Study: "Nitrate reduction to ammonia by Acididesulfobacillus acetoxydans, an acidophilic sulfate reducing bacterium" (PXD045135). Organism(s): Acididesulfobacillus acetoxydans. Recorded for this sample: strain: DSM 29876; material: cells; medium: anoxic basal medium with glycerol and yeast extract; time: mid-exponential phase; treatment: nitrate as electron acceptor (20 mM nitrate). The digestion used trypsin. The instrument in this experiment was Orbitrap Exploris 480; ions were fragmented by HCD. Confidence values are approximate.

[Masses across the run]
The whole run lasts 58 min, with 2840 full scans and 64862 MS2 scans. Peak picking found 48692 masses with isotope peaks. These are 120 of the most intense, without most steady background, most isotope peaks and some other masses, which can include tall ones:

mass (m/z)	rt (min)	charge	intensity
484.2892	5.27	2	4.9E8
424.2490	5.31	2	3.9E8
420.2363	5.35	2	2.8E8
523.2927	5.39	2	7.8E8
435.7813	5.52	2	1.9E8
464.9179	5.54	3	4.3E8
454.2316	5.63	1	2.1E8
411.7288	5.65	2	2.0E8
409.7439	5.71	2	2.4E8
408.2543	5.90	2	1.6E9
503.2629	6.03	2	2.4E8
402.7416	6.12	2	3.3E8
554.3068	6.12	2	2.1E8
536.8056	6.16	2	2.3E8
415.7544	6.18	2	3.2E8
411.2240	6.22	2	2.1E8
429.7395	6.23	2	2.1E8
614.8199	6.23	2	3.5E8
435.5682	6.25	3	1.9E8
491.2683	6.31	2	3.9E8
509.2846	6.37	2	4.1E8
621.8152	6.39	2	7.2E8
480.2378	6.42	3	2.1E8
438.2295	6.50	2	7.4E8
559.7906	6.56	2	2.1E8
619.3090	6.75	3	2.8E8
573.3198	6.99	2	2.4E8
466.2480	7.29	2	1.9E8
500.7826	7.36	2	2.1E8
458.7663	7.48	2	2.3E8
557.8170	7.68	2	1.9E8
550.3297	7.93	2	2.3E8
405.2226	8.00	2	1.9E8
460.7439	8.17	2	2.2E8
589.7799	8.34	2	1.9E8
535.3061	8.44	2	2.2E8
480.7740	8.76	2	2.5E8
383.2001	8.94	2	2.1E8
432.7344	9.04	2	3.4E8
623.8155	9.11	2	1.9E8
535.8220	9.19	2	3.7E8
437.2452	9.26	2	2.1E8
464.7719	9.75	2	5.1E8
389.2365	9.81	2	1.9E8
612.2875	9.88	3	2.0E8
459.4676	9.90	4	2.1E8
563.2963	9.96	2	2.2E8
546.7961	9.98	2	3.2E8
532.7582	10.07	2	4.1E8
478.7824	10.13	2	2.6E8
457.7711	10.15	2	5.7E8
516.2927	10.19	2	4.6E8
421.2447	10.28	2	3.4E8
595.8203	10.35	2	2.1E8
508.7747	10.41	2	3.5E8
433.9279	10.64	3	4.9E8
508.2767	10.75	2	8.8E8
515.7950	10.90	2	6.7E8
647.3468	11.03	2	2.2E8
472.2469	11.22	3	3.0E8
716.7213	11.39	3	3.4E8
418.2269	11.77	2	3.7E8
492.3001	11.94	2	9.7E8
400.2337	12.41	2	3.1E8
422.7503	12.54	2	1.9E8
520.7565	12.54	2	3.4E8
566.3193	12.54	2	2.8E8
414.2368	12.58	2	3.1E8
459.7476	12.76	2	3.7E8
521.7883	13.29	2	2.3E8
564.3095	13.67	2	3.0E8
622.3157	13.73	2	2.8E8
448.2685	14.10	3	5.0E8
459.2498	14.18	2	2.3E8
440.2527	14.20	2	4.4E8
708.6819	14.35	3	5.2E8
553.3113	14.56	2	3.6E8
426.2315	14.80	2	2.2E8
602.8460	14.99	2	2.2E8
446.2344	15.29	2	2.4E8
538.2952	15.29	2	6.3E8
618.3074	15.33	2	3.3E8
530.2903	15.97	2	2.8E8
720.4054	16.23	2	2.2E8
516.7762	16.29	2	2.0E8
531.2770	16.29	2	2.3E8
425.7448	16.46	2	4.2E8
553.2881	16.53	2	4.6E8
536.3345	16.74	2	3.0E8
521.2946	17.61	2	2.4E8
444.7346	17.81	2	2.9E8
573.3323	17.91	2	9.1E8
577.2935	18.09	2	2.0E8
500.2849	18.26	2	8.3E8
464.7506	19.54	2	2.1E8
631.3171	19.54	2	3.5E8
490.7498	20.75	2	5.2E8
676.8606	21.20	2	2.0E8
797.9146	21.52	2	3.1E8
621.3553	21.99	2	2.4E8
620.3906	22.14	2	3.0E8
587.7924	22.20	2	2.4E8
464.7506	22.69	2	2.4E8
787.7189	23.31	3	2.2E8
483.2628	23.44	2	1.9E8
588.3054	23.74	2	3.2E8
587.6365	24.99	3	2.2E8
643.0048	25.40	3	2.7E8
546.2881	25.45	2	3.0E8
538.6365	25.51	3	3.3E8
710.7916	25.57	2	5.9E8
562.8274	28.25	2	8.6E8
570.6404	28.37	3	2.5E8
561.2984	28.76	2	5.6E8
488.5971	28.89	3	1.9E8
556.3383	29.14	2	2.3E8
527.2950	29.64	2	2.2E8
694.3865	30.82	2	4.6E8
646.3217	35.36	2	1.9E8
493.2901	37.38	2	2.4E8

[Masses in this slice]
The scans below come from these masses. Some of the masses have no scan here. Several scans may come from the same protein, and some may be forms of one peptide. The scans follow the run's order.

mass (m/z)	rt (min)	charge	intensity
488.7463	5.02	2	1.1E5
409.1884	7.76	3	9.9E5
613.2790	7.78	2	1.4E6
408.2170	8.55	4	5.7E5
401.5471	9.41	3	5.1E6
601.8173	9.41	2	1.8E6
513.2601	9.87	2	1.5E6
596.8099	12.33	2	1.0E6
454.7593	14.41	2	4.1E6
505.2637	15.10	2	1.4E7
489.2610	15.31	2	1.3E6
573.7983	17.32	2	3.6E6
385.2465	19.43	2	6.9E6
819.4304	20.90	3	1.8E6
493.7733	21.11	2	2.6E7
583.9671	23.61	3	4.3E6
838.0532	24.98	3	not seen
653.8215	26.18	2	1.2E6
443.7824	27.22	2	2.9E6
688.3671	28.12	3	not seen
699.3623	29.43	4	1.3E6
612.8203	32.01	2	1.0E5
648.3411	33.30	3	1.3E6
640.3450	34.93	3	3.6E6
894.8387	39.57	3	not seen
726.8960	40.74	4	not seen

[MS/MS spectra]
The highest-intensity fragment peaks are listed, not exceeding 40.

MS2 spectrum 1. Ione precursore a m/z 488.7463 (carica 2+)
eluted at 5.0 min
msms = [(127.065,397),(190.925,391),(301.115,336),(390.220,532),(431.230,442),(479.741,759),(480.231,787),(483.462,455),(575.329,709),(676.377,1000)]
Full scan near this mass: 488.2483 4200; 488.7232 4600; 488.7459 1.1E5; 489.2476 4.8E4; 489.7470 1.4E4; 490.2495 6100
Likeliest peptide: DGQTGKSQR
Est. probability: 0.90
From: UPF0237 protein DEACI_1810 (DEACI_1810, A0A8S0XWP0)
Interpreted peaks: 301.115 -> b3, 431.230 -> y8++, 479.741 -> prec-H2O++, 480.231 -> prec-NH3++, 575.329 -> y5, 676.377 -> y6

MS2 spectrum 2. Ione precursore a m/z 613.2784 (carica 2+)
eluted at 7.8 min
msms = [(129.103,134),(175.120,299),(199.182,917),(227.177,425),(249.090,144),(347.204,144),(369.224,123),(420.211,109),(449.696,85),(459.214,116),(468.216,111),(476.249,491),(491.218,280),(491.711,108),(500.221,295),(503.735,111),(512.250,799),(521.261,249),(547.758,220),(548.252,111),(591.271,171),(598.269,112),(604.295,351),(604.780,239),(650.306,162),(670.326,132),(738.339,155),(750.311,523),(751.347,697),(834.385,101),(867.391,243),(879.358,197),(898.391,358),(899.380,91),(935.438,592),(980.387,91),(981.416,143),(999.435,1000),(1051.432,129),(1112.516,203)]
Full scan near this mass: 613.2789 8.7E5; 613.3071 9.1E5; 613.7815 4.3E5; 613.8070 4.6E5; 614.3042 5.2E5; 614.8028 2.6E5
Likeliest peptide: SDREFDETAR
Est. probability: 0.99
From: TIGR02678 family protein (DEACI_0470, A0A8S0W809)
Interpreted peaks: 175.120 -> y1, 347.204 -> y3, 459.214 -> y4-NH3, 476.249 -> y4, 503.735 -> y8-NH3++, 512.250 -> y8++, 548.252 -> int. DREF, 591.271 -> y5, 738.339 -> y6, 750.311 -> b6, 867.391 -> y7, 879.358 -> b7, 980.387 -> b8, 1051.432 -> b9
Probably mixed in: ILTM[Oxidation]TETGSEK (2+, m/z 613.31): 227.177 -> b2, 420.211 -> y4, 521.261 -> y5, 650.306 -> y6, 751.347 -> y7, 898.391 -> y8, 999.435 -> y9, 1112.516 -> y10

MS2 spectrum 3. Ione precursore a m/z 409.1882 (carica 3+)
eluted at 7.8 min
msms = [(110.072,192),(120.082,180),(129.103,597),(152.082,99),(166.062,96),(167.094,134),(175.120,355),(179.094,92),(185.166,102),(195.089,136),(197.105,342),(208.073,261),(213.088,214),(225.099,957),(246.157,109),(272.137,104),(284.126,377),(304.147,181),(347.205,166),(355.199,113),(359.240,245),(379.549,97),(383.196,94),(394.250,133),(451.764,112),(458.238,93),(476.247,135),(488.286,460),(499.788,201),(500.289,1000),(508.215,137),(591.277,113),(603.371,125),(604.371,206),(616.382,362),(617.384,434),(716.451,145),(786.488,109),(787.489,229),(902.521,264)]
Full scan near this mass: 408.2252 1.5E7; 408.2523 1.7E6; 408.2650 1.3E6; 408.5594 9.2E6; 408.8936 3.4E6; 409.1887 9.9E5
The same neutral mass as scan 2, at another charge and at about the same time. The peaks in common include scan 2's y1, y3, y4 and y5.
Likeliest peptide: SDREFDETAR
Est. probability: 0.90
From: TIGR02678 family protein (DEACI_0470, A0A8S0W809)
Interpreted peaks: 120.082 -> immonium F, 175.120 -> y1, 246.157 -> y2, 347.205 -> y3, 458.238 -> y4-H2O, 476.247 -> y4, 591.277 -> y5
Probably mixed in: SHPDAVKEALR (3+, m/z 408.23): 225.099 -> b2, 359.240 -> y3, 488.286 -> y4, 508.215 -> b5, 616.382 -> y5, 786.488 -> y7

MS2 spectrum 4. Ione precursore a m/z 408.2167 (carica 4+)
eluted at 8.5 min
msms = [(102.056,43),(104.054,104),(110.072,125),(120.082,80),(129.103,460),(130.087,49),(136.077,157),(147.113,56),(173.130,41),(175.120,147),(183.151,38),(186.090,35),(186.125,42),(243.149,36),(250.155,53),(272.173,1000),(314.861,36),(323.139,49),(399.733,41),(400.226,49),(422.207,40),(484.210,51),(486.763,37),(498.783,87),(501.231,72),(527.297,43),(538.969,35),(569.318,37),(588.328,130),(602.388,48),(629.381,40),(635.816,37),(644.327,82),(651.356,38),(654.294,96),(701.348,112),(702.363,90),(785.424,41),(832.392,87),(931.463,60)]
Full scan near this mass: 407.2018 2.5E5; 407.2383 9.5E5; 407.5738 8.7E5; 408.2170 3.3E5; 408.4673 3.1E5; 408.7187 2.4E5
Likeliest peptide: ANNKVMSIQEKDPR
Est. probability: 0.90
From: RNA polymerase sigma factor SigA (sigA, A0A8S0Y4Z0)
Interpreted peaks: 102.056 -> immonium E, 104.054 -> immonium M, 175.120 -> y1, 186.090 -> b2, 272.173 -> y2, 486.763 -> y8++, 501.231 -> int. QEKD, 527.297 -> b5

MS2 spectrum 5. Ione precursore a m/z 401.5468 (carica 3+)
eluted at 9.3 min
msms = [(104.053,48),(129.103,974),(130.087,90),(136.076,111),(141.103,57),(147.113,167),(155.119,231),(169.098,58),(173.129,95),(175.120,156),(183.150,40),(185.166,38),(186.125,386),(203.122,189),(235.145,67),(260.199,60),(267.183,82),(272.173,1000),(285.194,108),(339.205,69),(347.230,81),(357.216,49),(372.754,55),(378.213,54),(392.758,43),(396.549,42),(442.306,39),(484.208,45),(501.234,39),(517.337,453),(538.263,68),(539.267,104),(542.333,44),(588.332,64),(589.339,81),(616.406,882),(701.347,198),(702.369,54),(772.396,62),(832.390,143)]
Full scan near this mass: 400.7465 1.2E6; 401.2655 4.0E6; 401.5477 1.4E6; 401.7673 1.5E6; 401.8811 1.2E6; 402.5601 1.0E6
Likeliest peptide: VMSIQEKDPR
Est. probability: 0.90
From: RNA polymerase sigma factor SigA (sigA, A0A8S0Y4Z0)
Interpreted peaks: 104.053 -> immonium M, 175.120 -> y1, 203.122 -> a2, 272.173 -> y2, 772.396 -> y6
Probably mixed in: GKVGLSIK (2+, m/z 401.27): 147.113 -> y1, 186.125 -> b2, 260.199 -> y2, 285.194 -> b3, 347.230 -> y3, 517.337 -> y5, 542.333 -> b6, 616.406 -> y6

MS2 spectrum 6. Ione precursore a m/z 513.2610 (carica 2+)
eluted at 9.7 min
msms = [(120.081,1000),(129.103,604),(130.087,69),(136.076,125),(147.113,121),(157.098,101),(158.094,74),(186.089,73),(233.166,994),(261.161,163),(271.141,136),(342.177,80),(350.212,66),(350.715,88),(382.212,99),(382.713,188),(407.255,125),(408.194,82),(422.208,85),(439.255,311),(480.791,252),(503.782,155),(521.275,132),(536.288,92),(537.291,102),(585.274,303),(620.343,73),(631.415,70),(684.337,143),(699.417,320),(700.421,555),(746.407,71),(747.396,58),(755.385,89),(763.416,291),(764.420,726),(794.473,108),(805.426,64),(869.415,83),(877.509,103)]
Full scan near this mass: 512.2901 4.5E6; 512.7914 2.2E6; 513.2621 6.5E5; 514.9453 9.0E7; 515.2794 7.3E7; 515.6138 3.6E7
Likeliest peptide: GVNAVYGM[Oxidation]AK
Est. probability: 0.99
From: Peptidase M20 (DEACI_2438, A0A8S0X5M1)
Interpreted peaks: 129.103 -> a2, 130.087 -> y1-NH3, 136.076 -> immonium Y, 147.113 -> y1, 157.098 -> b2, 271.141 -> b3, 342.177 -> b4, 422.208 -> y4, 521.275 -> y5-CH4SO, 585.274 -> y5, 620.343 -> y6-CH4SO, 684.337 -> y6, 755.385 -> y7, 805.426 -> y8-CH4SO, 869.415 -> y8

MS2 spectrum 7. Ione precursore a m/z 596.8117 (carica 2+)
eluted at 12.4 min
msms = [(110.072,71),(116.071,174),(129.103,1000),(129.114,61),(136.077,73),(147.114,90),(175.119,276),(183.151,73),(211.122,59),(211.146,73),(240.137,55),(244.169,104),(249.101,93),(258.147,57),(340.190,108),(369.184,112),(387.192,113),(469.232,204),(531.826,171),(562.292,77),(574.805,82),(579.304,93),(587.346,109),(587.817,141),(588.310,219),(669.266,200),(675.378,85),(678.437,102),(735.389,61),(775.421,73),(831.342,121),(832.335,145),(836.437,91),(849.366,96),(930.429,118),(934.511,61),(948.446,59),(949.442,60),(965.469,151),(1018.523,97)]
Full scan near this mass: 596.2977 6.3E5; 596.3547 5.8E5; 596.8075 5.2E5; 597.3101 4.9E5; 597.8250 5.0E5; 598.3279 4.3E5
Likeliest peptide: ARETFGLNER
Est. probability: 0.99
From: Molybdopterin molybdenumtransferase (DEACI_1417, A0A8S0W7T0)
Interpreted peaks: 129.114 -> immonium R, 175.119 -> y1, 211.122 -> b2-NH3, 587.817 -> prec-H2O++, 588.310 -> y5, 735.389 -> y6, 775.421 -> b7, 836.437 -> y7, 948.446 -> y8-NH3, 949.442 -> y8-NH3 iso1, 965.469 -> y8

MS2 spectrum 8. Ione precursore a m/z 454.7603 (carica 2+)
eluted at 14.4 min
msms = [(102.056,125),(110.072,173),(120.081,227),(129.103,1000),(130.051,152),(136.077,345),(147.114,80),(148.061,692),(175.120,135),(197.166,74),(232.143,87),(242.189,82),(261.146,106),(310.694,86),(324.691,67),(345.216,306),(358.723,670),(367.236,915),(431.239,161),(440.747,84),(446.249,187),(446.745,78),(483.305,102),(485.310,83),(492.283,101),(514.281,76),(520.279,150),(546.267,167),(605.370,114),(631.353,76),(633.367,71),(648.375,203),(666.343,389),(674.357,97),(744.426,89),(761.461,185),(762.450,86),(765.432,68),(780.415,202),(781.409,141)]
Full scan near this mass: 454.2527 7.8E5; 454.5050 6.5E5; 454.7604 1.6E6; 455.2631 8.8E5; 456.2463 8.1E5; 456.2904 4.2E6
Likeliest peptide: KLKDYLE
Est. probability: 0.99
From: RNA polymerase sigma factor SigA (sigA, A0A8S0Y4Z0)
Interpreted peaks: 102.056 -> immonium E, 130.051 -> y1-H2O, 136.077 -> immonium Y, 148.061 -> y1, 242.189 -> b2, 261.146 -> y2, 324.691 -> b5++, 446.249 -> prec-NH3++, 485.310 -> b4, 520.279 -> int. LKDY, 631.353 -> b5-NH3, 648.375 -> b5, 744.426 -> b6-NH3, 761.461 -> b6, 780.415 -> y6
Probably mixed in: LVRNPHYFLKDAQGR (4+, m/z 454.25): 175.120 -> y1, 232.143 -> y2, 431.239 -> y4, 483.305 -> b4, 546.267 -> y5, 674.357 -> y6

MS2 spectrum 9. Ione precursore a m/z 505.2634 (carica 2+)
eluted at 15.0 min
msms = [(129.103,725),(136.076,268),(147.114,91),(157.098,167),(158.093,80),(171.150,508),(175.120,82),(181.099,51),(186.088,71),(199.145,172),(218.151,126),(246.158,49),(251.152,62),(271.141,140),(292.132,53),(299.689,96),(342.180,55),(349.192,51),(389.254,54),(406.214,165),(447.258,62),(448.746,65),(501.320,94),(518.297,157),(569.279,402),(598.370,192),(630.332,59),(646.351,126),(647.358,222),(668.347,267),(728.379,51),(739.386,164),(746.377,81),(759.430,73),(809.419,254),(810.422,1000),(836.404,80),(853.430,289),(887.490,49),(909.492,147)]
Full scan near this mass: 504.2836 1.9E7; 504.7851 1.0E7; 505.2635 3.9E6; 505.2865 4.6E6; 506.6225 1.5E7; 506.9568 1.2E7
Relative to scan 6, this peptide measures about 16.00 Da lighter. The peaks in common include scan 6's b2, b3, b4 and y1. Shifted by that mass: scan 6's y4 to 406.214, y5 to 569.279, y6 to 668.347, y7 to 739.386, y8 to 853.430.
Likeliest peptide: GVNAVYGMAK
Est. probability: 0.99
From: Peptidase M20 (DEACI_2438, A0A8S0X5M1)
Interpreted peaks: 129.103 -> a2, 136.076 -> immonium Y, 147.114 -> y1, 157.098 -> b2, 158.093 -> int. NA-CO, 186.088 -> int. NA, 218.151 -> y2, 271.141 -> b3, 342.180 -> b4, 349.192 -> y3, 406.214 -> y4, 569.279 -> y5, 668.347 -> y6, 739.386 -> y7, 836.404 -> y8-NH3, 853.430 -> y8

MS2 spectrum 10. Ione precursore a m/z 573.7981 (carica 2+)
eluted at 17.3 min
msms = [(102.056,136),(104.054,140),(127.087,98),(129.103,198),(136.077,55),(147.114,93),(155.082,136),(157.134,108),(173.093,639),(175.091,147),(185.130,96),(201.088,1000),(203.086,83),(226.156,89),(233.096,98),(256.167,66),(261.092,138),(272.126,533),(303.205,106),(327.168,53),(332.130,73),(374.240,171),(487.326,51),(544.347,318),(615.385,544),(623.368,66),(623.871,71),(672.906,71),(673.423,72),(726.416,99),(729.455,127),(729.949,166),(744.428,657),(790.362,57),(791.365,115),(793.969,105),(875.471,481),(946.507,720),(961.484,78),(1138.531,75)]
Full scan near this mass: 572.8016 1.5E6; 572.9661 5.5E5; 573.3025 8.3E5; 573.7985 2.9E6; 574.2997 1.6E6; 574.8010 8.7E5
Likeliest peptide: AEAMEAGLAGVK
Est. probability: 0.99
From: Methyltetrahydrofolate:corrinoid/iron-sulfur protein methyltransferase (DEACI_1271, A0A8S0W2D1)
Interpreted peaks: 102.056 -> immonium E, 104.054 -> immonium M, 129.103 -> y1-H2O, 147.114 -> y1, 157.134 -> int. LA-CO, 173.093 -> a2, 175.091 -> int. AM-CO, 185.130 -> int. LA, 201.088 -> b2, 203.086 -> int. AM, 233.096 -> int. ME-CO, 261.092 -> int. ME, 272.126 -> b3, 303.205 -> y3, 332.130 -> int. EAM, 374.240 -> y4, 487.326 -> y5, 544.347 -> y6, 615.385 -> y7, 726.416 -> y8-H2O, 744.428 -> y8, 875.471 -> y9, 946.507 -> y10

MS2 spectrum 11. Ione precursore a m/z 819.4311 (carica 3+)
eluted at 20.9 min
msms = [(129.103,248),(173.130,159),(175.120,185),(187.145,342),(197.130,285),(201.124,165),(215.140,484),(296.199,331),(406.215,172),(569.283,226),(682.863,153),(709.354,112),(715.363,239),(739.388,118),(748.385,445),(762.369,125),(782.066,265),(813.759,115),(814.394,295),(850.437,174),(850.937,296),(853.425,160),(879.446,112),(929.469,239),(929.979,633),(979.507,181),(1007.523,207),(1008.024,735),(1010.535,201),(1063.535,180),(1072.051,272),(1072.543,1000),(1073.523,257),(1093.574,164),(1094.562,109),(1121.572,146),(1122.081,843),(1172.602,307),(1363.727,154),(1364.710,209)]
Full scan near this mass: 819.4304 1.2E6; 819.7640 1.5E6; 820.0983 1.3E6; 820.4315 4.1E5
Against scan 9, the neutral mass is about 1446.76 Da heavier. Recurring here: scan 9's y4, y5, y7 and y8.
Likeliest peptide: ITVEGVSAHGAAPEKGVNAVYGMAK
Est. probability: 0.90
From: Peptidase M20 (DEACI_2438, A0A8S0X5M1)
Interpreted peaks: 129.103 -> y1-H2O, 187.145 -> a2, 197.130 -> b2-H2O, 201.124 -> y2-NH3, 215.140 -> b2, 296.199 -> b3-H2O, 406.215 -> y4, 569.283 -> y5, 709.354 -> y14-NH3++, 739.388 -> y7, 813.759 -> prec-NH3+++, 850.437 -> y17++, 850.937 -> b18-NH3++, 853.425 -> y8, 929.469 -> y19++, 1007.523 -> y21++, 1063.535 -> y22-NH3++, 1072.051 -> y22++, 1093.574 -> b12, 1121.572 -> y23++, 1172.602 -> b13-H2O, 1363.727 -> y13

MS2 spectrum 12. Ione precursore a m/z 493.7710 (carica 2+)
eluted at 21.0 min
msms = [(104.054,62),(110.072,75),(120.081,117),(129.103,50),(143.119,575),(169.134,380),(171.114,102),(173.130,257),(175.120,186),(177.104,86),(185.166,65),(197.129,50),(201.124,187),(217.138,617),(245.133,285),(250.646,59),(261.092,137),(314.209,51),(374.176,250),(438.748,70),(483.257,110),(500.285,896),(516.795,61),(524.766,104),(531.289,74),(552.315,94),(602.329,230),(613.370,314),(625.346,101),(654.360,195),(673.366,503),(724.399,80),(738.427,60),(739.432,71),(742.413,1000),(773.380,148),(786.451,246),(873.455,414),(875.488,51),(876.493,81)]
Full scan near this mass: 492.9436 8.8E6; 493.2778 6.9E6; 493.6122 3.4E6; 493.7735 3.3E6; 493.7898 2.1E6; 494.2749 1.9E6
Likeliest peptide: IMEIPVER
Est. probability: 0.99
From: RNA polymerase sigma factor SigA (sigA, A0A8S0Y4Z0)
Interpreted peaks: 104.054 -> immonium M, 169.134 -> int. PV-CO, 175.120 -> y1, 197.129 -> int. PV, 217.138 -> a2, 245.133 -> b2, 250.646 -> y4++, 261.092 -> int. ME, 374.176 -> b3, 483.257 -> y4-NH3, 500.285 -> y4, 613.370 -> y5, 724.399 -> y6-H2O, 742.413 -> y6, 873.455 -> y7
Probably mixed in: SLIAAINER (2+, m/z 493.79): 201.124 -> b2, 314.209 -> b3, 531.289 -> y4, 602.329 -> y5, 673.366 -> y6, 786.451 -> y7

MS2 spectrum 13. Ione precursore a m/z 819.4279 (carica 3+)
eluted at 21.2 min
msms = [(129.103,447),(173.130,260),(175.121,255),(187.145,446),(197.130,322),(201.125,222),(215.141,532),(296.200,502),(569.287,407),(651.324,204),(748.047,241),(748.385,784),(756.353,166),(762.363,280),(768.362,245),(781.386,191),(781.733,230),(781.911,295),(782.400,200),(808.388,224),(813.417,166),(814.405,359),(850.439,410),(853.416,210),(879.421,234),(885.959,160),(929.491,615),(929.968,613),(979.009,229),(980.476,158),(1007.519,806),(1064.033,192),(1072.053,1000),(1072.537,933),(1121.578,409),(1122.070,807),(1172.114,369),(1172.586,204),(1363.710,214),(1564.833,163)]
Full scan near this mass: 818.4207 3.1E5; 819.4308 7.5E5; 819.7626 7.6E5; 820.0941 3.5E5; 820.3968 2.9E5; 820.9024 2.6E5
The same precursor as scan 11 and at about the same time. The peaks in common include scan 11's b2, y13, y17++, y21++ and y23++.
Likeliest peptide: ITVEGVSAHGAAPEKGVNAVYGMAK
Est. probability: 0.90
From: Peptidase M20 (DEACI_2438, A0A8S0X5M1)
Interpreted peaks: 129.103 -> y1-H2O, 187.145 -> a2, 197.130 -> b2-H2O, 201.125 -> y2-NH3, 215.141 -> b2, 296.200 -> b3-H2O, 651.324 -> y6-NH3, 781.733 -> y24+++, 781.911 -> y16++, 850.439 -> y17++, 885.959 -> y18++, 979.009 -> y20++, 1007.519 -> y21++, 1121.578 -> y23++, 1122.070 -> y23++ iso1, 1363.710 -> y13

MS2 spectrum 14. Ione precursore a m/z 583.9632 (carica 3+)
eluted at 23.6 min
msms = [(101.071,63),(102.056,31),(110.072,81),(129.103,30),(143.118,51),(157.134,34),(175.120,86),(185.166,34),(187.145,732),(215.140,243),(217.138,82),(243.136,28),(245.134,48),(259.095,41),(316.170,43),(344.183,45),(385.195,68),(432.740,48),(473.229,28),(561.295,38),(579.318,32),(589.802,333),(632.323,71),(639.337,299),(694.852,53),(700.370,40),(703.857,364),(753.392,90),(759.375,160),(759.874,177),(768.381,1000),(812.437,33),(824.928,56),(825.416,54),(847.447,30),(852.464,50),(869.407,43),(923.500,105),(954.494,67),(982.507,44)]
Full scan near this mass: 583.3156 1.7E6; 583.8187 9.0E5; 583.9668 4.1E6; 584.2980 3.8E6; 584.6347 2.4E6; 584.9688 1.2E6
Likeliest peptide: TLEEVGQEFGVTRER
Est. probability: 0.90
From: RNA polymerase sigma factor SigA (sigA, A0A8S0Y4Z0)
Interpreted peaks: 101.071 -> immonium Q, 102.056 -> immonium E, 175.120 -> y1, 187.145 -> a2, 215.140 -> b2, 243.136 -> int. LE, 259.095 -> int. EE, 344.183 -> b3, 432.740 -> y7++, 473.229 -> b4, 561.295 -> y9++, 589.802 -> y10++, 639.337 -> y11++, 694.852 -> y12-H2O++, 703.857 -> y12++, 759.375 -> y13-H2O++, 759.874 -> y13-NH3++, 768.381 -> y13++, 824.928 -> y14++, 847.447 -> y7-NH3

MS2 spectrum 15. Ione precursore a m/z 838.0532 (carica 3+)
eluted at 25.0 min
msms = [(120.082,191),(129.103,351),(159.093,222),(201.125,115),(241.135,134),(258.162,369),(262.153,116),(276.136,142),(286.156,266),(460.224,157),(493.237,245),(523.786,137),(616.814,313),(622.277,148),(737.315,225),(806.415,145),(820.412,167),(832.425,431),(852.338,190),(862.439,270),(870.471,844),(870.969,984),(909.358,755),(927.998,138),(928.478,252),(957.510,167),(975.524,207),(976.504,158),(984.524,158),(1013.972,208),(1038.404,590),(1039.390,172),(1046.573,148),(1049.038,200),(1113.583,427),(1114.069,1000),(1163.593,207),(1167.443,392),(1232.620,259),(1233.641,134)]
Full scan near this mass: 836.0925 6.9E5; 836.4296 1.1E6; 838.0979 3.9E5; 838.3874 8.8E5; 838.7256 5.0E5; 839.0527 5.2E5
Likeliest peptide: FQSKEELLAADLEEGDDESGSSR
Est. probability: 0.99
From: TIGR02678 family protein (DEACI_0470, A0A8S0W809)
Interpreted peaks: 120.082 -> immonium F, 262.153 -> y2, 276.136 -> b2, 493.237 -> y5, 523.786 -> b9++, 616.814 -> b11++, 622.277 -> y6, 737.315 -> y7, 852.338 -> y8, 862.439 -> b7, 909.358 -> y9, 957.510 -> b8-H2O, 975.524 -> b8, 1038.404 -> y10, 1046.573 -> b9, 1167.443 -> y11, 1232.620 -> b11

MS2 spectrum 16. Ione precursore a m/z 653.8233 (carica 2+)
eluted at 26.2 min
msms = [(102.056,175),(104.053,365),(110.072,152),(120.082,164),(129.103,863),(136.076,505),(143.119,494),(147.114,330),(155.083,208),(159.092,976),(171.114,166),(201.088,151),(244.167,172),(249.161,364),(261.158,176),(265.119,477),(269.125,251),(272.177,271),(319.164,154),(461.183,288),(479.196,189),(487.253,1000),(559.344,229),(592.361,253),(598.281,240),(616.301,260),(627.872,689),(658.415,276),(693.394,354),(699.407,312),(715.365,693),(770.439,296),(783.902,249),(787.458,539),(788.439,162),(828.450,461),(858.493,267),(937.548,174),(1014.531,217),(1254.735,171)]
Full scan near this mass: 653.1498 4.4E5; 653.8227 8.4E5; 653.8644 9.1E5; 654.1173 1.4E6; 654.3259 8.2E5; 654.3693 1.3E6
Likeliest peptide: EYWIVEPENK
Est. probability: 0.99
From: Endonuclease, Uma2 (Restriction endonuclease fold) (DEACI_0391, A0A8S0WL14)
Interpreted peaks: 102.056 -> a1, 129.103 -> y1-H2O, 136.076 -> immonium Y, 147.114 -> y1, 159.092 -> immonium W, 261.158 -> y2, 265.119 -> a2, 461.183 -> b3-H2O, 479.196 -> b3, 487.253 -> y4, 598.281 -> y5-H2O, 616.301 -> y5, 715.365 -> y6, 828.450 -> y7, 1014.531 -> y8
Probably mixed in: YLKGQGRPLAVAMPGNTAEVAEIVK (4+, m/z 653.87): 658.415 -> y6, 787.458 -> y7, 858.493 -> y8, 1254.735 -> b12

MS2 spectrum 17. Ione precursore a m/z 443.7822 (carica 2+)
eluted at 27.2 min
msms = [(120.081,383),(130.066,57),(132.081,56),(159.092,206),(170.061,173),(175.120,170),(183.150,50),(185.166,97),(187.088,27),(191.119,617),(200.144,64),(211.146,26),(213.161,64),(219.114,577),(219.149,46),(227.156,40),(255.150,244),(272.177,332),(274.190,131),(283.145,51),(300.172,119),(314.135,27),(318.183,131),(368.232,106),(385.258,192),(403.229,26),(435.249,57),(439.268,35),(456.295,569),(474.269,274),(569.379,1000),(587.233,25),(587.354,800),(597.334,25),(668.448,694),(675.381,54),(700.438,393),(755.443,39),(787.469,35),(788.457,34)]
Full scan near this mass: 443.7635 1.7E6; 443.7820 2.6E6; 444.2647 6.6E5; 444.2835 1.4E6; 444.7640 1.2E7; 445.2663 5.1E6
Likeliest peptide: AFVLAPLR
Est. probability: 0.99
From: 2-amino-4-hydroxy-6-hydroxymethyldihydropteridine diphosphokinase (DEACI_0551, A0A8S0XV11)
Interpreted peaks: 120.081 -> immonium F, 175.120 -> y1, 183.150 -> int. PL-CO, 185.166 -> int. VL-CO, 191.119 -> a2, 211.146 -> int. PL, 213.161 -> int. VL, 219.114 -> b2, 300.172 -> b3-H2O, 318.183 -> b3, 368.232 -> y3-NH3, 385.258 -> y3, 439.268 -> y4-NH3, 456.295 -> y4, 569.379 -> y5, 668.448 -> y6
Probably mixed in: WLIAEVR (2+, m/z 443.76): 274.190 -> y2, 403.229 -> y3, 474.269 -> y4, 587.354 -> y5, 700.438 -> y6

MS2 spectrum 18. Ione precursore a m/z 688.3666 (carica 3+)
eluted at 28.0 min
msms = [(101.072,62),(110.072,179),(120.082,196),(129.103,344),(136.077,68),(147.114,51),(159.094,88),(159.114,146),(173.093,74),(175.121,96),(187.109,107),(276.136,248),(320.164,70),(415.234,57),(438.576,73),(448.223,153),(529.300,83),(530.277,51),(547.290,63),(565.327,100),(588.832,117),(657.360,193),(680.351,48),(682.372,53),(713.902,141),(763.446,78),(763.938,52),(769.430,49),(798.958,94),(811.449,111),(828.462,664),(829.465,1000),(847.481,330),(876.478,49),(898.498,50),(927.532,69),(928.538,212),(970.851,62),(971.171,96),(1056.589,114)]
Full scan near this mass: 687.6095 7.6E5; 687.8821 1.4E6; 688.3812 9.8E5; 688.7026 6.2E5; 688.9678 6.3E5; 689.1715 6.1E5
Likeliest peptide: VNLHSFLPAWEIEKDHK
Est. probability: 0.60
From: Peptidase M20 (DEACI_2438, A0A8S0X5M1), if the peptide is right
Interpreted peaks: 110.072 -> immonium H, 120.082 -> immonium F, 129.103 -> y1-H2O, 147.114 -> y1, 159.094 -> immonium W, 320.164 -> y5-NH3++, 680.351 -> b6-H2O, 682.372 -> prec-H2O+++, 769.430 -> y6, 811.449 -> b7

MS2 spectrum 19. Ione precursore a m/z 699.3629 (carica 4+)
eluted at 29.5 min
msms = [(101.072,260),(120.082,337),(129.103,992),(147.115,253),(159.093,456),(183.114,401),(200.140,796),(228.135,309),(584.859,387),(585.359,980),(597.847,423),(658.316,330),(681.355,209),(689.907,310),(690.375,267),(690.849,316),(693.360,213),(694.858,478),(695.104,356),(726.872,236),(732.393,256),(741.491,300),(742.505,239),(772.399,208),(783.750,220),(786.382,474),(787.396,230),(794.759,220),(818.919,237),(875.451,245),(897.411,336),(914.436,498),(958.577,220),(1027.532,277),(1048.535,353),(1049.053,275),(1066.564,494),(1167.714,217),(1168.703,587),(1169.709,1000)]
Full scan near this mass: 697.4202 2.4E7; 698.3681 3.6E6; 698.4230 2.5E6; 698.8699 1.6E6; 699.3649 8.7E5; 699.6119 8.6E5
Likeliest peptide: QVADWVASEIKQDPSLLQQDAHTSK
Est. probability: 0.90
From: NLPA lipoprotein (DEACI_1400, A0A8S0XW15)
Interpreted peaks: 101.072 -> a1, 129.103 -> y1-H2O, 147.115 -> y1, 159.093 -> y3-H2O++, 200.140 -> a2, 228.135 -> b2, 658.316 -> y6, 694.858 -> prec-H2O++++, 695.104 -> prec-NH3++++, 726.872 -> b13-H2O++, 732.393 -> y20+++, 786.382 -> y7, 818.919 -> b15-H2O++, 875.451 -> b16-H2O++, 897.411 -> y8-NH3, 914.436 -> y8, 1027.532 -> y9, 1048.535 -> y19++

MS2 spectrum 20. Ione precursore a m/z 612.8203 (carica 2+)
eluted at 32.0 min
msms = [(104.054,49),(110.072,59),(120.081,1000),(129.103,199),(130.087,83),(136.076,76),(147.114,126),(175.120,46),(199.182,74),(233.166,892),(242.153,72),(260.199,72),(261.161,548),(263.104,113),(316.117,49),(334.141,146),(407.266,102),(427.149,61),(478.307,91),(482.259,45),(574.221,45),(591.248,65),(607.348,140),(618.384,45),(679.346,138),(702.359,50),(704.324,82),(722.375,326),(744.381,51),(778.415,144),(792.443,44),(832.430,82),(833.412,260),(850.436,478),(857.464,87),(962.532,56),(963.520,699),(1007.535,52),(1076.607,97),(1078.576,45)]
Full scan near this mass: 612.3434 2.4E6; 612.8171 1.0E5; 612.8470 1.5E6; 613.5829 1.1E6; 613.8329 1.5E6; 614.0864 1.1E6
Likeliest peptide: FDALVSMLNSK
Est. probability: 0.99
From: Prokaryotic membrane lipoprotein lipid attachment site profile (DEACI_0900, A0A8S0X0P2)
Interpreted peaks: 104.054 -> immonium M, 120.081 -> immonium F, 129.103 -> y1-H2O, 130.087 -> y1-NH3, 147.114 -> y1, 263.104 -> b2, 334.141 -> b3, 679.346 -> y6, 778.415 -> y7, 962.532 -> y9
Probably mixed in: FLIQDEAFLK (2+, m/z 612.34): 260.199 -> y2, 261.161 -> b2, 407.266 -> y3, 478.307 -> y4, 607.348 -> y5, 722.375 -> y6, 850.436 -> y7, 963.520 -> y8, 1076.607 -> y9

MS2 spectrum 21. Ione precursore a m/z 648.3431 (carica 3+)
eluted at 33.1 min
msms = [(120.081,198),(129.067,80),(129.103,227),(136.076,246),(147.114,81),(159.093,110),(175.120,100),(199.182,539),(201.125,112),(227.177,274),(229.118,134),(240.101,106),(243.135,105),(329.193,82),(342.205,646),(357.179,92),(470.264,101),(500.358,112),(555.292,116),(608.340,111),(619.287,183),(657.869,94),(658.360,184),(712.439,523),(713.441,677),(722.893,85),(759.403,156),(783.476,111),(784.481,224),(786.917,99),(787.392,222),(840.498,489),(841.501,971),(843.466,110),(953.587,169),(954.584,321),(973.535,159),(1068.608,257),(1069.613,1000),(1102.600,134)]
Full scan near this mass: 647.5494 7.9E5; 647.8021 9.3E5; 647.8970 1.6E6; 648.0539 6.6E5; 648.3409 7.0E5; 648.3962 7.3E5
Likeliest peptide: EQLEEVLETLTPREEK
Est. probability: 0.90
From: RNA polymerase sigma factor SigA (sigA, A0A8S0Y4Z0)
Interpreted peaks: 129.103 -> y1-H2O, 147.114 -> y1, 240.101 -> b2-H2O, 608.340 -> y10++, 657.869 -> y11++, 658.360 -> y5, 759.403 -> y6, 786.917 -> y13++, 843.466 -> y14++, 973.535 -> y8, 1102.600 -> y9
Probably mixed in: LLDLGAPDIIVR (2+, m/z 647.90): 175.120 -> y1, 227.177 -> b2, 342.205 -> b3, 500.358 -> y4, 712.439 -> y6, 783.476 -> y7, 840.498 -> y8, 953.587 -> y9, 1068.608 -> y10

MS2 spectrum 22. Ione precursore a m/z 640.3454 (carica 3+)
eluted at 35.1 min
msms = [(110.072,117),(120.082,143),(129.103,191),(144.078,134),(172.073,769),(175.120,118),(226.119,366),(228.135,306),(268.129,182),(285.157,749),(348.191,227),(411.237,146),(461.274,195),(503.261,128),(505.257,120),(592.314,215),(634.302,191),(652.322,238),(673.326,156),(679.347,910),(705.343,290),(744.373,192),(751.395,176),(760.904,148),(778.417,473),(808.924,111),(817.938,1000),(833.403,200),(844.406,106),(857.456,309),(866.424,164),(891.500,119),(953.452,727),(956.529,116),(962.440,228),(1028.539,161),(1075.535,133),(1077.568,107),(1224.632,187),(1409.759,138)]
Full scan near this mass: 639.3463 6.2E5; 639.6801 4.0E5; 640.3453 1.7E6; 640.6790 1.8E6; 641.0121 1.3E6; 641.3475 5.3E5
Likeliest peptide: NGLPQGKFDALVSMLNSK
Est. probability: 0.99
From: Prokaryotic membrane lipoprotein lipid attachment site profile (DEACI_0900, A0A8S0X0P2)
Interpreted peaks: 120.082 -> immonium F, 129.103 -> y1-H2O, 144.078 -> a2, 172.073 -> b2, 226.119 -> int. PQ, 228.135 -> int. LN, 268.129 -> b3-NH3, 285.157 -> b3, 348.191 -> y3, 411.237 -> int. PQGK, 461.274 -> y4, 592.314 -> y5, 679.347 -> y6, 760.904 -> y14-NH3++, 778.417 -> y7, 808.924 -> y15-H2O++, 817.938 -> y15++, 891.500 -> y8, 1077.568 -> y10, 1224.632 -> y11, 1409.759 -> y13
Probably mixed in: QGSNSAWLLEQAMQEAR (3+, m/z 640.31): 175.120 -> y1, 503.261 -> y4, 634.302 -> y5, 705.343 -> y6, 833.403 -> y7, 962.440 -> y8

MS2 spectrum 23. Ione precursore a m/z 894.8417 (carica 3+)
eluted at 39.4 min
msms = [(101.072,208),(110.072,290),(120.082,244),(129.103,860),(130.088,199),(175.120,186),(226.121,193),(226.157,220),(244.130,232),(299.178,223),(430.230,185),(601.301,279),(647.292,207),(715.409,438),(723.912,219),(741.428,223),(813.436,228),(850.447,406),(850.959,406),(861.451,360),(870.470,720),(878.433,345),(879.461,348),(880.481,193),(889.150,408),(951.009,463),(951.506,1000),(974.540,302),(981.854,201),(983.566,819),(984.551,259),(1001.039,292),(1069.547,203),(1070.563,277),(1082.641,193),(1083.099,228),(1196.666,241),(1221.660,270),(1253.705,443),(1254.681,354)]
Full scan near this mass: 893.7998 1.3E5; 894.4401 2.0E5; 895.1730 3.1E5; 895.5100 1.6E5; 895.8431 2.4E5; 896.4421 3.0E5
Likeliest peptide: KLNYDQVIIDKVGNVIGVIGNGPEK
Est. probability: 0.90
From: Peptidase M20 (DEACI_2438, A0A8S0X5M1)
Interpreted peaks: 101.072 -> immonium Q, 129.103 -> y1-H2O, 130.088 -> y1-NH3, 430.230 -> y4, 601.301 -> y6, 715.409 -> b12++, 813.436 -> y8, 861.451 -> b7, 870.470 -> y9, 889.150 -> prec-NH3+++, 974.540 -> b8, 983.566 -> y10, 1082.641 -> y11, 1196.666 -> y12, 1253.705 -> y13

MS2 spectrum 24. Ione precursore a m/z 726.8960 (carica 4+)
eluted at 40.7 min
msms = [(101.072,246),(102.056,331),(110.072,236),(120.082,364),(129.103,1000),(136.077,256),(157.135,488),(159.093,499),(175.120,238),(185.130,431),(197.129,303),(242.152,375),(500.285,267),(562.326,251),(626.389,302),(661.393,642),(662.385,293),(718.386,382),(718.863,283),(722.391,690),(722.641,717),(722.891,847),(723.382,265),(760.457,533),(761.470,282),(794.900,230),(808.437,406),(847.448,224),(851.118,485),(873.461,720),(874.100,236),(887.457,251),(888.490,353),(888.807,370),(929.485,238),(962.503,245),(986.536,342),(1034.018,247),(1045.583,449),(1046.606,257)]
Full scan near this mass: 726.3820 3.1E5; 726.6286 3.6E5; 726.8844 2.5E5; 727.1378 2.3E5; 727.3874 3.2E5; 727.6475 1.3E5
Relative to scan 12, this peptide measures about 1918.03 Da heavier. The peaks in common include that scan's y1, y4 and y7.
Likeliest peptide: QLLQELGREPSPEEIAKIMEIPVER
Est. probability: 0.60
From: RNA polymerase sigma factor SigA (sigA, A0A8S0Y4Z0), if the peptide is right
Interpreted peaks: 101.072 -> a1, 102.056 -> immonium E, 175.120 -> y1, 242.152 -> b2, 500.285 -> y4, 722.391 -> prec-H2O++++, 722.641 -> prec-NH3++++, 722.891 -> prec-NH3++++ iso1, 794.900 -> b14-H2O++, 873.461 -> y7, 887.457 -> b16-NH3++, 888.490 -> y23+++, 986.536 -> y8

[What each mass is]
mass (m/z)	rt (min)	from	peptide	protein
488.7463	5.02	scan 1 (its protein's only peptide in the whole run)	DGQTGKSQR	UPF0237 protein DEACI_1810 (A0A8S0XWP0) (rests on one peptide)
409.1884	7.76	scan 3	SDREFDETAR	TIGR02678 family protein (A0A8S0W809)
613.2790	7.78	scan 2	SDREFDETAR	TIGR02678 family protein (A0A8S0W809)
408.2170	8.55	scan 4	ANNKVMSIQEKDPR	sigA
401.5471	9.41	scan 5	VMSIQEKDPR	sigA
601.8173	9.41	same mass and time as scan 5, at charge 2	VMSIQEKDPR	sigA
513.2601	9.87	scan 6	GVNAVYGM[Oxidation]AK	Peptidase M20 (A0A8S0X5M1)
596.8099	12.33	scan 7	ARETFGLNER	Molybdopterin molybdenumtransferase (A0A8S0W7T0)
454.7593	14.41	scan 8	KLKDYLE	sigA
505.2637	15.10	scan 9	GVNAVYGMAK	Peptidase M20 (A0A8S0X5M1)
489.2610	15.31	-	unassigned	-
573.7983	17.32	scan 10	AEAMEAGLAGVK	Methyltetrahydrofolate:corrinoid/iron-sulfur protein methyltransferase (A0A8S0W2D1)
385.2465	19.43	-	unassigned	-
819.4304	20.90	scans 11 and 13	ITVEGVSAHGAAPEKGVNAVYGMAK	Peptidase M20 (A0A8S0X5M1)
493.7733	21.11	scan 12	IMEIPVER	sigA
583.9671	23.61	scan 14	TLEEVGQEFGVTRER	sigA
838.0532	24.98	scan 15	FQSKEELLAADLEEGDDESGSSR	TIGR02678 family protein (A0A8S0W809)
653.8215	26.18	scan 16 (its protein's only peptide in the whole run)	EYWIVEPENK	Endonuclease, Uma2 (Restriction endonuclease fold) (A0A8S0WL14) (rests on one peptide)
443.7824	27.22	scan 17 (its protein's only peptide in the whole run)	AFVLAPLR	2-amino-4-hydroxy-6-hydroxymethyldihydropteridine diphosphokinase (A0A8S0XV11) (rests on one peptide)
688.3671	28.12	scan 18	VNLHSFLPAWEIEKDHK (uncertain)	Peptidase M20 (A0A8S0X5M1), if the peptide is right
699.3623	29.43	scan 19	QVADWVASEIKQDPSLLQQDAHTSK	NLPA lipoprotein (A0A8S0XW15)
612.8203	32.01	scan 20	FDALVSMLNSK	Prokaryotic membrane lipoprotein lipid attachment site profile (A0A8S0X0P2)
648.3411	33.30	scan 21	EQLEEVLETLTPREEK	sigA
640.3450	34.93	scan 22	NGLPQGKFDALVSMLNSK	Prokaryotic membrane lipoprotein lipid attachment site profile (A0A8S0X0P2)
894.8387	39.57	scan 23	KLNYDQVIIDKVGNVIGVIGNGPEK	Peptidase M20 (A0A8S0X5M1)
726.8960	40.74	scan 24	QLLQELGREPSPEEIAKIMEIPVER (uncertain)	sigA, if the peptide is right

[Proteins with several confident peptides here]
- Scans 2, 3 and 15: 2 peptides of TIGR02678 family protein (DEACI_0470, A0A8S0W809). These scans cover residues 2-11 and 190-212 of its 403 residues.
- Scans 4, 5, 8, 12, 14 and 21: 6 peptides of RNA polymerase sigma factor SigA (sigA, A0A8S0Y4Z0). These scans cover residues 2-15, 269-276, 325-340, 355-369 and 389-395 of its 395 residues. Scan 24 may belong here too.
- Scans 6, 9, 11, 13 and 23: 3 peptides of Peptidase M20 (DEACI_2438, A0A8S0X5M1). These scans cover residues 46-70 and 187-211 of its 392 residues. Scan 18 may belong here too.
- Scans 20 and 22: 2 peptides of Prokaryotic membrane lipoprotein lipid attachment site profile (DEACI_0900, A0A8S0X0P2). These scans cover residues 68-85 of its 150 residues.